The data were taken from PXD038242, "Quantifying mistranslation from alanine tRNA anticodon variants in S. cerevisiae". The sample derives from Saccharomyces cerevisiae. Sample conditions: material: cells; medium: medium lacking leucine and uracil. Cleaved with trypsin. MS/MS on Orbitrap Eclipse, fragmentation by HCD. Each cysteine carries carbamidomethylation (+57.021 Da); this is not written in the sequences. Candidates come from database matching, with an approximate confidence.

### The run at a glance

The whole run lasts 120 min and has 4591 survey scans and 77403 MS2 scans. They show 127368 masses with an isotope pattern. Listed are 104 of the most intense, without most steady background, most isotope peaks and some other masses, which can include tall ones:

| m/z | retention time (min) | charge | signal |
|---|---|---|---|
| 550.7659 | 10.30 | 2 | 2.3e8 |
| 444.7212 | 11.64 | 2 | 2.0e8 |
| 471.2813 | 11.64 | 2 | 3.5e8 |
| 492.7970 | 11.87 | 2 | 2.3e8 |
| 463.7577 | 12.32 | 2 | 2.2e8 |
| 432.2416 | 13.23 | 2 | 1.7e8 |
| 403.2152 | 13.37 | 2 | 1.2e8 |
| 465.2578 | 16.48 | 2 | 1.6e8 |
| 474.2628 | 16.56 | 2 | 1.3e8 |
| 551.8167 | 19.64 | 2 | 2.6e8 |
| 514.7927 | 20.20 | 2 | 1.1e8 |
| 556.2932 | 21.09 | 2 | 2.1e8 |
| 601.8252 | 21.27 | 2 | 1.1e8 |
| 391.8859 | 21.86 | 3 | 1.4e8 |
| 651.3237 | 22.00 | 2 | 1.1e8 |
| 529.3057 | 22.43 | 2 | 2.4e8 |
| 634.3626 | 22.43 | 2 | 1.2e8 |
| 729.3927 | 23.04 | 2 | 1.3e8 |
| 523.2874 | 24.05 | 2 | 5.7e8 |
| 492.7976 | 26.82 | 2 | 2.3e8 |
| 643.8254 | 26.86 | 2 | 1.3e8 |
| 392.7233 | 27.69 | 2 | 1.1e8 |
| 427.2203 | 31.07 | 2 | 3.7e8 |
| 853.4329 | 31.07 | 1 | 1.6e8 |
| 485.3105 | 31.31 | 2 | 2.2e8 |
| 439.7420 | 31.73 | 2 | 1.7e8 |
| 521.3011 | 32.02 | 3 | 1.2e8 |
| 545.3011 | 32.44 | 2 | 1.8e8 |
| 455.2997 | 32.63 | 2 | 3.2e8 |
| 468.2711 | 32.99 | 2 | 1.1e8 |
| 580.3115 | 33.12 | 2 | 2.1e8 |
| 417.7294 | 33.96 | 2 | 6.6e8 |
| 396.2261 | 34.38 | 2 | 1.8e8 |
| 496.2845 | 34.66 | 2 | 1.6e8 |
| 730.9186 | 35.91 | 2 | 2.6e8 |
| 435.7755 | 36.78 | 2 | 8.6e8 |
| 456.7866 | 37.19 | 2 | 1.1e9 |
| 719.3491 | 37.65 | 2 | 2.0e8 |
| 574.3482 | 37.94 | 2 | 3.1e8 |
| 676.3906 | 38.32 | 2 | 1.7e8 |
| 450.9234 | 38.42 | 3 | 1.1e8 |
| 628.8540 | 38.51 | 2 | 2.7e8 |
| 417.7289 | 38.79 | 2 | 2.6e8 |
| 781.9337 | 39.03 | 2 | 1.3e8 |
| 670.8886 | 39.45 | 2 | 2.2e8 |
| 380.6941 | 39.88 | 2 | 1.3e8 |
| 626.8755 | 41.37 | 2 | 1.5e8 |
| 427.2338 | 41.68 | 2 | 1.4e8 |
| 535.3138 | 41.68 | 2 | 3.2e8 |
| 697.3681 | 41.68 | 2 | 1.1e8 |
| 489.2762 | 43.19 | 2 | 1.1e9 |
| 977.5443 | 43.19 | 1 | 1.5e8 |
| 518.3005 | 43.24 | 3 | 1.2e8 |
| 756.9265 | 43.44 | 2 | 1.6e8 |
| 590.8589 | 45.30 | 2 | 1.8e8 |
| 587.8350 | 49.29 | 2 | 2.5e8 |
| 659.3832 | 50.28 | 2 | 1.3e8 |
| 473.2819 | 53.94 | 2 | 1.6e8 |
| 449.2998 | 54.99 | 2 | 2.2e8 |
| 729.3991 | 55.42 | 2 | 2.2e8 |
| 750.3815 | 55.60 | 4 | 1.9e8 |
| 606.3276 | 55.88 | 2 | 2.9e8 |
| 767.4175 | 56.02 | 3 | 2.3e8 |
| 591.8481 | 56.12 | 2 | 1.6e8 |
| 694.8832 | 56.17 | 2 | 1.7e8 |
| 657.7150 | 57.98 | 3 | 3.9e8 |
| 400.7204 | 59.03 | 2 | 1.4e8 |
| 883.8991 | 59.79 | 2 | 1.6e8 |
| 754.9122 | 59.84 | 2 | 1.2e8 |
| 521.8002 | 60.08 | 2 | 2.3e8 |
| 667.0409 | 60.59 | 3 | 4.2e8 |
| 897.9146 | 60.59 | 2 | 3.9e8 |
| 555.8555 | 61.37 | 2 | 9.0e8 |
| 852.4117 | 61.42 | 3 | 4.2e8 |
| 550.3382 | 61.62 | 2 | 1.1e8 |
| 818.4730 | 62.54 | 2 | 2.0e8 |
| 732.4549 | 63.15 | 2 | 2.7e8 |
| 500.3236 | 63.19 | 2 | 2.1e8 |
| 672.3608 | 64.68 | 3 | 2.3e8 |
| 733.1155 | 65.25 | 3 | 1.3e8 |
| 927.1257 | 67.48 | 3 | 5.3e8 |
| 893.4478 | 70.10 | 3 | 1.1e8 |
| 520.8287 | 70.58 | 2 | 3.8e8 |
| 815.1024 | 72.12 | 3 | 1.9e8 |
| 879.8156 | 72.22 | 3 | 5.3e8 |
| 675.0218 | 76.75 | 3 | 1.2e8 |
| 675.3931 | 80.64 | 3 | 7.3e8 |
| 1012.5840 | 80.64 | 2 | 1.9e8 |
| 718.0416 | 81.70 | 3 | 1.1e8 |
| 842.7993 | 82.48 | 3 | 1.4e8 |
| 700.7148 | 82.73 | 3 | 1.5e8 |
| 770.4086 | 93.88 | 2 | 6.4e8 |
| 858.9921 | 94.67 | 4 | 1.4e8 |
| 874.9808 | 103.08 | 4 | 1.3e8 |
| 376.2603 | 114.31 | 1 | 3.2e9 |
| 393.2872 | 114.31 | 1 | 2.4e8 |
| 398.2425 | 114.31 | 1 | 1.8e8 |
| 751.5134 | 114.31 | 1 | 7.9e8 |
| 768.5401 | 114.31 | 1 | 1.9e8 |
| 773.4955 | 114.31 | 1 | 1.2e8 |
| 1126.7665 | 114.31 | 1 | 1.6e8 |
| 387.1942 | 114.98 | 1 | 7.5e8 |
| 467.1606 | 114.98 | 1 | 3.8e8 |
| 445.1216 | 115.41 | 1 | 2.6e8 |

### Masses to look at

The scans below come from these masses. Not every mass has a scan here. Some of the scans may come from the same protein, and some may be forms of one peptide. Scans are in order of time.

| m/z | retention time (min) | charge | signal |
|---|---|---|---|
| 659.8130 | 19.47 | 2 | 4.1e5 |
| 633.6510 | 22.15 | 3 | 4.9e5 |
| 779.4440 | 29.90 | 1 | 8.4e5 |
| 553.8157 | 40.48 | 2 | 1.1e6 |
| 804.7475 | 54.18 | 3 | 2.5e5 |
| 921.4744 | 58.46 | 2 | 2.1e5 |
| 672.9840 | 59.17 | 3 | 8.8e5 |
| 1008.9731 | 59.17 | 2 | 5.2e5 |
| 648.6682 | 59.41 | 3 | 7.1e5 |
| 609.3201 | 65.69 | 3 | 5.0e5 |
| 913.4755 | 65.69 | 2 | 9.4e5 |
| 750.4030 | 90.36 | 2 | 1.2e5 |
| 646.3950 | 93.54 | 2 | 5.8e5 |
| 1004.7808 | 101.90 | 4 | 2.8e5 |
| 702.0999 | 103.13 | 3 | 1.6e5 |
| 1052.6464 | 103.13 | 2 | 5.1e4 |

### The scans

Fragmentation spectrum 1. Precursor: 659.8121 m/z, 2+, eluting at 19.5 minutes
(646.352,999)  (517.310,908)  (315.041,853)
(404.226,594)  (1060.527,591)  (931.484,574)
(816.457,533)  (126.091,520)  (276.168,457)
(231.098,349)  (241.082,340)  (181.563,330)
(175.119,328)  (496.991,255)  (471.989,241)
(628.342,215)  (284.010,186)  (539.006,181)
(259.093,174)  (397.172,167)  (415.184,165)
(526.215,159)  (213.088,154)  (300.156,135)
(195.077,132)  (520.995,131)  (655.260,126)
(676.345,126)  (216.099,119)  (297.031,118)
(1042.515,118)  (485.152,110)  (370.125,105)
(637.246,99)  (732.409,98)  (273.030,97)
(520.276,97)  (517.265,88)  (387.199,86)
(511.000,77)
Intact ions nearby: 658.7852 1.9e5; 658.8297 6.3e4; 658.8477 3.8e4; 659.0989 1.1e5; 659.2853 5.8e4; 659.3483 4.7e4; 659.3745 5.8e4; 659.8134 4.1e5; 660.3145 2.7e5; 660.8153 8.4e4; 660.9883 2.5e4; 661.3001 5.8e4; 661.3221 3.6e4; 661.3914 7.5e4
Fragment matches: y1 = 175.119 | y2 = 276.168 | y3 = 404.226 | y4 = 517.310 | y5 = 646.352 | y6 = 816.457 | y7 = 931.484 | y8 = 1060.527 | b2 = 259.093 | y3-NH3 = 387.199 | y5-H2O = 628.342 | y8-H2O = 1042.515 | b2-H2O = 241.082 | b3-H2O = 370.125 | b4-H2O = 485.152 | b5-H2O = 655.260 | a2 = 231.098 | internal K(+42.01)E = 300.156 | internal EDK(+42.01)-H2O = 397.172 | internal EDK(+42.01) = 415.184 | immonium K(ac)-NH3 = 126.091
Possible identities:
* EEEDK(+42.01)ELQTR - 0.99

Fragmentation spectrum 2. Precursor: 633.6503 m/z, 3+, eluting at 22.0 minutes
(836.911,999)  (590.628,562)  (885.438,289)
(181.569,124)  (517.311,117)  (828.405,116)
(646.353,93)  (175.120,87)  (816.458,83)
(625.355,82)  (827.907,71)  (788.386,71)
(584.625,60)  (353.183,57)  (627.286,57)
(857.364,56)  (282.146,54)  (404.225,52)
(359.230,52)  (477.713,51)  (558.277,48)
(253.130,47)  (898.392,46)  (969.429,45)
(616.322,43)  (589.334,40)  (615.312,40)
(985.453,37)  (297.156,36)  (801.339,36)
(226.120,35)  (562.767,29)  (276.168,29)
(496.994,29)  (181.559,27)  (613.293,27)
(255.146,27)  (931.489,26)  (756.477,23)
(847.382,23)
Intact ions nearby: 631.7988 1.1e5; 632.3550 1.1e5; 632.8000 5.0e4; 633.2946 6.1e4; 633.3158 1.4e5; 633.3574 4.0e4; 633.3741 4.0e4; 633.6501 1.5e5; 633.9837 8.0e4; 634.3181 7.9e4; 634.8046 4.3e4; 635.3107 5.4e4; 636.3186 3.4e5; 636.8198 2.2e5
Fragment matches: y1 = 175.120 | y2 = 276.168 | y3 = 404.225 | y4 = 517.311 | y5 = 646.353 | y6 = 816.458 | y7 = 931.489 | y12++ = 788.386 | y13++ = 836.911 | y13+++ = 558.277 | y14++ = 885.438 | y14+++ = 590.628 | b3 = 226.120 | y13-H2O++ = 827.907 | y13-NH3++ = 828.405 | internal PTREE = 613.293
Possible identities:
* GAPPTREEEDK(+42.01)ELQTR at M+1 - 0.99

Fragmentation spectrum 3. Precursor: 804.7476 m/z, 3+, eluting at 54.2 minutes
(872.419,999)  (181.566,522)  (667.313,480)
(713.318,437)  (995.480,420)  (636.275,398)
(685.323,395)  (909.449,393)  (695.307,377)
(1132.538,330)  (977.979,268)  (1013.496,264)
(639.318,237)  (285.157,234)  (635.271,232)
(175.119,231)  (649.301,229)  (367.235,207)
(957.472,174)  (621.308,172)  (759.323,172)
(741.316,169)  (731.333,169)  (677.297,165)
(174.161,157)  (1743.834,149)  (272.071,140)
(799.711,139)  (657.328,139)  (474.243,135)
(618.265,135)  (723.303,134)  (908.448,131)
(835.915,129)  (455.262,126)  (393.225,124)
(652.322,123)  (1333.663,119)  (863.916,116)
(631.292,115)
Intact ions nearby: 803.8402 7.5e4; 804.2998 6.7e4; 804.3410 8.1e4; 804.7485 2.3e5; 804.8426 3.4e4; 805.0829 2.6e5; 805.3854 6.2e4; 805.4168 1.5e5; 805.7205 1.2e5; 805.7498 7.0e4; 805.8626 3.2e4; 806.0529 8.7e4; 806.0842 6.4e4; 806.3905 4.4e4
Fragment matches: y1 = 175.119 | y7 = 908.448 | y8 = 995.480 | y9 = 1132.538 | y15 = 1743.834 | y15++ = 872.419 | y16++ = 957.472 | b3-H2O = 367.235 | internal K(+42.01)NK(+42.01) = 455.262
Possible identities:
* ITK(+42.01)NK(+42.01)PNAESLHSTFQEIDR - 0.40
* something unlisted - 0.60

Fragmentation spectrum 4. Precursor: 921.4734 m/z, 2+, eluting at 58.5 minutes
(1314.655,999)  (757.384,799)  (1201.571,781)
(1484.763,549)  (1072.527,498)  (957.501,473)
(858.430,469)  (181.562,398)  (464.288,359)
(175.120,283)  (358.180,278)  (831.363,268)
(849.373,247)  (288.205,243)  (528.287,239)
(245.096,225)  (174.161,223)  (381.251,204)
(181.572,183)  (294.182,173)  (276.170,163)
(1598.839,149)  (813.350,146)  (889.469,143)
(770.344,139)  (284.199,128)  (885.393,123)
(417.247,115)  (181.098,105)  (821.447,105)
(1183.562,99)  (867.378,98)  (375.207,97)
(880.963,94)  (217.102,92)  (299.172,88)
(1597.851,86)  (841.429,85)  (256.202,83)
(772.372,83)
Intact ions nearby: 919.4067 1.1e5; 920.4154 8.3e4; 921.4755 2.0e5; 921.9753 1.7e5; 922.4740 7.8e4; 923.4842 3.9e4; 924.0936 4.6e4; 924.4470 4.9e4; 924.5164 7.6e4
Fragment matches: y1 = 175.120 | y2 = 288.205 | y3 = 417.247 | y6 = 757.384 | y7 = 858.430 | y8 = 957.501 | y9 = 1072.527 | y10 = 1201.571 | y11 = 1314.655 | y12 = 1484.763 | y13 = 1597.851 | b2 = 245.096 | b3 = 358.180 | b4 = 528.287 | y10-H2O = 1183.562 | b2-CH4SO = 181.098 | b3-CH4SO = 294.182 | b4-CH4SO = 464.288 | b7-CH4SO = 821.447 | a2 = 217.102 | precursor-CH4SO++ = 889.469 | internal LK(+42.01)-CO = 256.202 | internal LK(+42.01) = 284.199 | internal PLK(+42.01) = 381.251
Possible identities:
* M(+15.99)PLK(+42.01)LEDVTPNEELR - 0.99

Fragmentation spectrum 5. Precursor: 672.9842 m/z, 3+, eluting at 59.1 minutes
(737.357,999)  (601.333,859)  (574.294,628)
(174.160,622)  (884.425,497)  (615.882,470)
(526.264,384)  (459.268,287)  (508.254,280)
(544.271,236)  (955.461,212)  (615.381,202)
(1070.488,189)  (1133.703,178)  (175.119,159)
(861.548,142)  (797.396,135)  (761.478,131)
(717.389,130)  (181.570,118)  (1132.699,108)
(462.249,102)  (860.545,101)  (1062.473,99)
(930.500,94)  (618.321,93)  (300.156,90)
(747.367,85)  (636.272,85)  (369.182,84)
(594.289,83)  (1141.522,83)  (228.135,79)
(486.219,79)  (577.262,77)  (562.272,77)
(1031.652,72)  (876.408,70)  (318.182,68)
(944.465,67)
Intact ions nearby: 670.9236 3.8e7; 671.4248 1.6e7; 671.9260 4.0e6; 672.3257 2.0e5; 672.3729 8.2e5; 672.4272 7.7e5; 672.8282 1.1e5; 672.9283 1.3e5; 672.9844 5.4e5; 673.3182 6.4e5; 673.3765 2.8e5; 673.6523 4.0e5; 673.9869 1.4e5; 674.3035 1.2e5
Fragment matches: y1 = 175.119 | y3 = 459.268 | y4 = 574.294 | y5 = 737.357 | y5++ = 369.182 | y6 = 884.425 | y7 = 955.461 | y8 = 1070.488 | y9 = 1141.522 | b2 = 228.135 | b5 = 577.262 | b6 = 747.367 | b7 = 876.408 | b9 = 1062.473 | internal K(+42.01)E = 300.156 | internal FK(+42.01) = 318.182 | internal K(+42.01)EAD = 486.219
Possible identities:
* LNSDFK(+42.01)EADAFYDK(+42.01)NR - 0.90

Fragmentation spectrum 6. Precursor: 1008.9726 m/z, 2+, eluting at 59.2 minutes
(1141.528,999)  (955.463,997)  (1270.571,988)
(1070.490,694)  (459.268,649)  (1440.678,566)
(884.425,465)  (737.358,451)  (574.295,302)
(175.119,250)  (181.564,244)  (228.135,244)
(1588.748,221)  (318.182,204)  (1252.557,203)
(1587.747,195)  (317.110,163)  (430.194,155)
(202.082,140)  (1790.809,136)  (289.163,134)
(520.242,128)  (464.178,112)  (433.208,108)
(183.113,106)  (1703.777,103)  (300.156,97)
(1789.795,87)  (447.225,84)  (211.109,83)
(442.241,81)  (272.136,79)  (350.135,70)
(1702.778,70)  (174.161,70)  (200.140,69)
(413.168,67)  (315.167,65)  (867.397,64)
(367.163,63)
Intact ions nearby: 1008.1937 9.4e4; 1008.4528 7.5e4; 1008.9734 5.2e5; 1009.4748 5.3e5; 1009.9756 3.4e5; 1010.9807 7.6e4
Same neutral mass as scan 5, in a different charge state and at about the same time. Shared peaks include that scan's y1, y3, y4, y5, y6, y7, y8 and y9.
Fragment matches: y1 = 175.119 | y2 = 289.163 | y3 = 459.268 | y4 = 574.295 | y5 = 737.358 | y6 = 884.425 | y7 = 955.463 | y8 = 1070.490 | y9 = 1141.528 | y10 = 1270.571 | y11 = 1440.678 | y12 = 1587.747 | y13 = 1702.778 | y14 = 1789.795 | b2 = 228.135 | b3 = 315.167 | b4 = 430.194 | y2-NH3 = 272.136 | y3-NH3 = 442.241 | y6-NH3 = 867.397 | y10-H2O = 1252.557 | b2-NH3 = 211.109 | b4-NH3 = 413.168 | a2 = 200.140 | internal NS = 202.082 | internal K(+42.01)E = 300.156 | internal NSD = 317.110 | internal FK(+42.01) = 318.182 | internal SDF = 350.135 | internal DFK(+42.01) = 433.208 | internal FK(+42.01)E = 447.225 | internal NSDF = 464.178 | internal SDFK(+42.01) = 520.242 | y12 isotope = 1588.748 | y13 isotope = 1703.777 | y14 isotope = 1790.809
Possible identities:
* LNSDFK(+42.01)EADAFYDK(+42.01)NR - 0.90

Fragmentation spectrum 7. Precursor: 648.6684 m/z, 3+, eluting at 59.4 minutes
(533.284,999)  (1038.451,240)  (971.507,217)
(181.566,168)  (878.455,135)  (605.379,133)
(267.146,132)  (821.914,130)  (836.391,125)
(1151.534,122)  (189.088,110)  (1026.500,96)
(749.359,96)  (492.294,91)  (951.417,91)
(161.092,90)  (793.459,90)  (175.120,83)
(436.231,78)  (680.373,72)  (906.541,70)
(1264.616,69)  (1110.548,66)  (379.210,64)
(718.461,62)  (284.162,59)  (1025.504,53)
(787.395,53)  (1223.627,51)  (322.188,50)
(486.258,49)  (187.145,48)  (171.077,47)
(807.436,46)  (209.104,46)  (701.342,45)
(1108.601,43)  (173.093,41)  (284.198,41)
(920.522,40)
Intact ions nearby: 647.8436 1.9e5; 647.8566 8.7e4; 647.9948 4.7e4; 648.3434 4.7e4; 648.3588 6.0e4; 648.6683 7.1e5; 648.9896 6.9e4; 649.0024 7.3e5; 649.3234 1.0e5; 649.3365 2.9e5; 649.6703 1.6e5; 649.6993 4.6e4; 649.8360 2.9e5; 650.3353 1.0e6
Fragment matches: y1 = 175.120 | y3 = 436.231 | y4 = 533.284 | y4++ = 267.146 | y6 = 749.359 | y7 = 836.391 | y8 = 951.417 | y9 = 1038.451 | y10 = 1151.534 | y11 = 1264.616 | y12++ = 701.342 | y14++ = 821.914 | y15++ = 878.455 | b2 = 189.088 | b6 = 680.373 | b7 = 793.459 | b8 = 906.541 | b10 = 1108.601 | b2-H2O = 171.077 | b3-H2O = 284.162 | a2 = 161.092 | internal AH = 209.104 | internal IK(+42.01) = 284.198 | internal AHL = 322.188 | internal K(+42.01)AH = 379.210 | internal IK(+42.01)AH = 492.294
Possible identities:
* STIK(+42.01)AHLLSDSTDPFNR - 0.99

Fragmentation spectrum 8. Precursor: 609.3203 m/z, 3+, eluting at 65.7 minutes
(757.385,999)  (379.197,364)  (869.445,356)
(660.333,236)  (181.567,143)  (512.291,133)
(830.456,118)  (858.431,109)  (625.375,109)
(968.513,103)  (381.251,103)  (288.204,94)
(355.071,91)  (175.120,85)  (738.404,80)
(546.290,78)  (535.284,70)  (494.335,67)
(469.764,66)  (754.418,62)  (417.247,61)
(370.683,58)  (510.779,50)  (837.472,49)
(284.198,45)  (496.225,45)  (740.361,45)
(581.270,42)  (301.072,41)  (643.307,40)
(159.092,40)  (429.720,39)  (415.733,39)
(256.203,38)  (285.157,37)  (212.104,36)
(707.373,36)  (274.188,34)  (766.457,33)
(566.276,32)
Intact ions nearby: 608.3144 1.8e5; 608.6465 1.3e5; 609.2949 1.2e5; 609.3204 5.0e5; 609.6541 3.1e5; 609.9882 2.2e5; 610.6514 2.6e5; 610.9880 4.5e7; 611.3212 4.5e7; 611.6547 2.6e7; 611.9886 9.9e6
Relative to scan 4, this peptide measures about 15.99 Da lighter. The peaks in common include that scan's y1, y2, y3, y6 and y7. Moved by the same mass: that scan's b4 to 512.291.
Fragment matches: y1 = 175.120 | y2 = 288.204 | y3 = 417.247 | y4 = 546.290 | y5 = 660.333 | y6 = 757.385 | y6++ = 379.197 | y7 = 858.431 | y7++ = 429.720 | b4 = 512.291 | b5 = 625.375 | b6 = 754.418 | b7 = 869.445 | b8 = 968.513 | b9++ = 535.284 | y5-NH3 = 643.307 | y6-NH3 = 740.361 | y6-NH3++ = 370.683 | internal PN = 212.104 | internal LK(+42.01)-CO = 256.203 | internal LK(+42.01) = 284.198 | internal PLK(+42.01) = 381.251 | internal PLK(+42.01)L = 494.335 | internal PLK(+42.01)LED = 738.404
Possible identities:
* MPLK(+42.01)LEDVTPNEELR - 0.75
* (+42.01)-MPLKLEDVTPNEELR - 0.25

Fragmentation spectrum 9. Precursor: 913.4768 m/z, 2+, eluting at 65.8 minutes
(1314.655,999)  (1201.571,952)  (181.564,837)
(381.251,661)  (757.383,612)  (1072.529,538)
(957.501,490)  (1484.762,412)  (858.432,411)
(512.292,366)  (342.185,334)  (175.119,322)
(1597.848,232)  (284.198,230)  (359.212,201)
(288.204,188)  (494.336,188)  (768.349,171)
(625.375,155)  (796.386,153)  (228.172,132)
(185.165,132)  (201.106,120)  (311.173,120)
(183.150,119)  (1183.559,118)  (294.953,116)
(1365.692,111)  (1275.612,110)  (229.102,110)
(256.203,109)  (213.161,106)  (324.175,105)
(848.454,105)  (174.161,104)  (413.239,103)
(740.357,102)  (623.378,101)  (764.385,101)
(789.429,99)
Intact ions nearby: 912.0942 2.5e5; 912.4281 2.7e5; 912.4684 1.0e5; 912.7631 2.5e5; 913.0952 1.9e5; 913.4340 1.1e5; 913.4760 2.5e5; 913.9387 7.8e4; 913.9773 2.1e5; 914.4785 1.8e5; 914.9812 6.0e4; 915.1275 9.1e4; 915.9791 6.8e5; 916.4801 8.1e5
Against scan 4, the neutral mass is about 15.99 Da lighter. The peaks in common include scan 4's y6, y7, y8, y9, y10, y11, y12 and y13. Moved by the same mass: scan 4's b2 to 229.102, b3 to 342.185, b4 to 512.292.
Fragment matches: y1 = 175.119 | y2 = 288.204 | y6 = 757.383 | y7 = 858.432 | y8 = 957.501 | y9 = 1072.529 | y10 = 1201.571 | y11 = 1314.655 | y12 = 1484.762 | y13 = 1597.848 | b2 = 229.102 | b3 = 342.185 | b4 = 512.292 | b5 = 625.375 | y6-NH3 = 740.357 | y10-H2O = 1183.559 | b3-H2O = 324.175 | a2 = 201.106 | internal LK(+42.01)-CO = 256.203 | internal LK(+42.01) = 284.198 | internal PLK(+42.01) = 381.251 | internal K(+42.01)LE = 413.239 | internal PLK(+42.01)L = 494.336 | internal PLK(+42.01)LE = 623.378
Possible identities:
* MPLK(+42.01)LEDVTPNEELR - 0.99

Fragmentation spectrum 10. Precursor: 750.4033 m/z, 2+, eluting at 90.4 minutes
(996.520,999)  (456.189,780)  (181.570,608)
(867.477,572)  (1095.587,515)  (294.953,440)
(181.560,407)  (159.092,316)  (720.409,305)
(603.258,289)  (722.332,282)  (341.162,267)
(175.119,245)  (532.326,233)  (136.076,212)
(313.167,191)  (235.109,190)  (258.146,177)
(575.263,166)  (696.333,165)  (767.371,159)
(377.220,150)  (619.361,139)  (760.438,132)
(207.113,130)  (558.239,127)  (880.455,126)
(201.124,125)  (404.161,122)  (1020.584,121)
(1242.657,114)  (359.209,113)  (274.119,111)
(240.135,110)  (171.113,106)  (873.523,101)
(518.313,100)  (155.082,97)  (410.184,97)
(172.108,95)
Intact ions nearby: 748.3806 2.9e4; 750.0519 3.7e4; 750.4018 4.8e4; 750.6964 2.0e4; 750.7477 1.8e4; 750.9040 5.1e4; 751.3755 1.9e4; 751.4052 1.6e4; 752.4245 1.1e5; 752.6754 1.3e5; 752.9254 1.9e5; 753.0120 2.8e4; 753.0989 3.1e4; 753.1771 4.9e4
Fragment matches: y1 = 175.119 | y4 = 518.313 | y5 = 619.361 | y6 = 720.409 | y7 = 867.477 | y8 = 996.520 | y9 = 1095.587 | y10 = 1242.657 | b2 = 171.113 | b3 = 258.146 | b3-H2O = 240.135
Possible identities:
* LGSFVEFTTMVLR - 0.99
Likely interfering peptide: AFNM(+15.99)FILDPIFR/2 at m/z 750.39, with y4 = 532.326 | y6 = 760.438 | y7 = 873.523 | y8 = 1020.584

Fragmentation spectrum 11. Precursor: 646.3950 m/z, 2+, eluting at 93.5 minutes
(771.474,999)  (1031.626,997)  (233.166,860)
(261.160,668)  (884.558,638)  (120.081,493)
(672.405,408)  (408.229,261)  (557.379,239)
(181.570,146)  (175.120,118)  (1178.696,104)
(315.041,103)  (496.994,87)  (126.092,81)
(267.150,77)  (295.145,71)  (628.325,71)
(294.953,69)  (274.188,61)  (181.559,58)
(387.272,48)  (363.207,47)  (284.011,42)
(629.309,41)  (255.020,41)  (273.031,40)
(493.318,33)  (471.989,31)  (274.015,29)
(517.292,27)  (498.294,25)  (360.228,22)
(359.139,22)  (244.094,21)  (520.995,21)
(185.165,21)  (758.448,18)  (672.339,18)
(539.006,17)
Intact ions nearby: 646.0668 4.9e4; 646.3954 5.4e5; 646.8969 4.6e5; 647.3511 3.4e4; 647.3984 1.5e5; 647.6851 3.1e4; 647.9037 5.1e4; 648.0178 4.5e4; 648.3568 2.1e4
Fragment matches: y1 = 175.120 | y2 = 274.188 | y3 = 387.272 | y4 = 557.379 | y5 = 672.405 | y6 = 771.474 | y7 = 884.558 | y8 = 1031.626 | y9 = 1178.696 | b2 = 261.160 | b3 = 408.229 | a2 = 233.166 | internal FF-CO = 267.150 | internal FF = 295.145 | internal FIV = 360.228 | internal IVDK(+42.01) = 498.294 | immonium F = 120.081 | immonium K(ac)-NH3 = 126.092
Possible identities:
* LFFIVDK(+42.01)LVR - 0.99

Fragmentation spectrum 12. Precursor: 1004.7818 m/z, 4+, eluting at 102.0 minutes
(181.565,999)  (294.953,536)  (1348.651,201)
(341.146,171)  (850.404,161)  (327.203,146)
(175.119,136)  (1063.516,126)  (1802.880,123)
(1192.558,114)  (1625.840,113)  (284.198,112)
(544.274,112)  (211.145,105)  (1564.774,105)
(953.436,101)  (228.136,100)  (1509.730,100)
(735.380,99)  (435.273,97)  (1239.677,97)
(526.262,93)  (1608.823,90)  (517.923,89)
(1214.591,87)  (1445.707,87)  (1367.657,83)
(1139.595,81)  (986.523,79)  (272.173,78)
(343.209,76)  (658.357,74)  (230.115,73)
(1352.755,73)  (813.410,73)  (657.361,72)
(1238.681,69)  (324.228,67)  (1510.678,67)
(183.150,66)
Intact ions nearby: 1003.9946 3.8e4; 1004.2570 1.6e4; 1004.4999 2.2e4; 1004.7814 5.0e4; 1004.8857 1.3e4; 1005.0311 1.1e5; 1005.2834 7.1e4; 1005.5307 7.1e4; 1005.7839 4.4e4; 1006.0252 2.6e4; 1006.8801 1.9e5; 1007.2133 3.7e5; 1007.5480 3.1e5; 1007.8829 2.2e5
Fragment matches: y1 = 175.119 | y3 = 435.273 | y6 = 735.380 | y7 = 850.404 | y9 = 1063.516 | y10 = 1192.558 | y12 = 1348.651 | b8 = 953.436 | b11 = 1367.657 | b13 = 1608.823 | b16-NH3++ = 986.523 | internal LPL = 324.228 | internal PDQ = 341.146
Possible identities:
* VVDPEHEFPFK(+42.01)QIK(+42.01)LPLIPDQIGVENVDNADFLR - 0.40
* something unlisted - 0.60

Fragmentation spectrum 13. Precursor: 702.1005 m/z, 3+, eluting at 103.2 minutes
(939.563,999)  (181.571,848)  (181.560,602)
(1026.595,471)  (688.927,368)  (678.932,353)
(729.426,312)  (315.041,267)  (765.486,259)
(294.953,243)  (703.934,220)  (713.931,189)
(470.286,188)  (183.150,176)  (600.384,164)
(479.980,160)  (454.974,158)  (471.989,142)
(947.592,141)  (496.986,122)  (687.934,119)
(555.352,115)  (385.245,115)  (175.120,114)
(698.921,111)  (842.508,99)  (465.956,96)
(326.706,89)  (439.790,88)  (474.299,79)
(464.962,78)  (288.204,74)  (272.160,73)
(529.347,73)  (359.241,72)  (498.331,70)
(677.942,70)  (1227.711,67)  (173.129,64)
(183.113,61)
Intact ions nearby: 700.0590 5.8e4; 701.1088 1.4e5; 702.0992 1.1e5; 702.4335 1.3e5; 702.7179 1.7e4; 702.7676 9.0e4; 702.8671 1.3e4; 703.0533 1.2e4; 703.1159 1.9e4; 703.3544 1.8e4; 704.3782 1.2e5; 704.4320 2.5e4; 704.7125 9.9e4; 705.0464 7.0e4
Fragment matches: y1 = 175.120 | y2 = 288.204 | y3 = 359.241 | y5 = 529.347 | y6 = 600.384 | y7 = 729.426 | y8 = 842.508 | y9 = 939.563 | y9++ = 470.286 | y10 = 1026.595 | b2 = 272.160 | b3 = 385.245 | b4 = 498.331 | b5 = 555.352 | b6++ = 326.706 | b7 = 765.486 | b8++ = 439.790 | b9-H2O = 947.592 | b9-H2O++ = 474.299
Possible identities:
* K(+42.01)TILGPILSLSPIEAAVAIR - 0.95

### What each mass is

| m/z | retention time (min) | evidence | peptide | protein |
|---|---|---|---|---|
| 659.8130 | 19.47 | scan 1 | EEEDK(+42.01)ELQTR | UFD2 |
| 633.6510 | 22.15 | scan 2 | GAPPTREEEDK(+42.01)ELQTR at M+1 | UFD2 |
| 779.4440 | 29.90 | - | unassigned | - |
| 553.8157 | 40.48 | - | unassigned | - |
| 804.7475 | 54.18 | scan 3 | ITK(+42.01)NK(+42.01)PNAESLHSTFQEIDR (only a guess) | UFD2, if the peptide is right |
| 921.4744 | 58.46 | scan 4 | M(+15.99)PLK(+42.01)LEDVTPNEELR | UFD2 |
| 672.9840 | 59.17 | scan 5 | LNSDFK(+42.01)EADAFYDK(+42.01)NR | UFD2 |
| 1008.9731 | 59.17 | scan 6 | LNSDFK(+42.01)EADAFYDK(+42.01)NR | UFD2 |
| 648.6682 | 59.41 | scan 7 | STIK(+42.01)AHLLSDSTDPFNR | UFD2 |
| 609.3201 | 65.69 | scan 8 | MPLK(+42.01)LEDVTPNEELR (site uncertain) | UFD2 |
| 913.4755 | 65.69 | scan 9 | MPLK(+42.01)LEDVTPNEELR | UFD2 |
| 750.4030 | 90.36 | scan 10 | LGSFVEFTTMVLR | UFD2 |
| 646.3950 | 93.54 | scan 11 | LFFIVDK(+42.01)LVR | UFD2 |
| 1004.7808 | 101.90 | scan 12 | VVDPEHEFPFK(+42.01)QIK(+42.01)LPLIPDQIGVENVDNADFLR (only a guess) | UFD2, if the peptide is right |
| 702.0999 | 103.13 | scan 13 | K(+42.01)TILGPILSLSPIEAAVAIR | UFD2 |
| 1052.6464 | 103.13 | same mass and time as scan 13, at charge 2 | K(+42.01)TILGPILSLSPIEAAVAIR | UFD2 |

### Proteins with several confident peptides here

- Scans 1, 2, 4, 5, 6, 7, 8, 9, 10, 11 and 13: 8 peptides of E4 ubiquitin-protein ligase UFD2 (UFD2, P54860). These scans cover residues 214-233, 264-273, 357-372, 555-567, 711-726 and 910-941 of its 961 residues. Scans 3 and 12 may belong here too.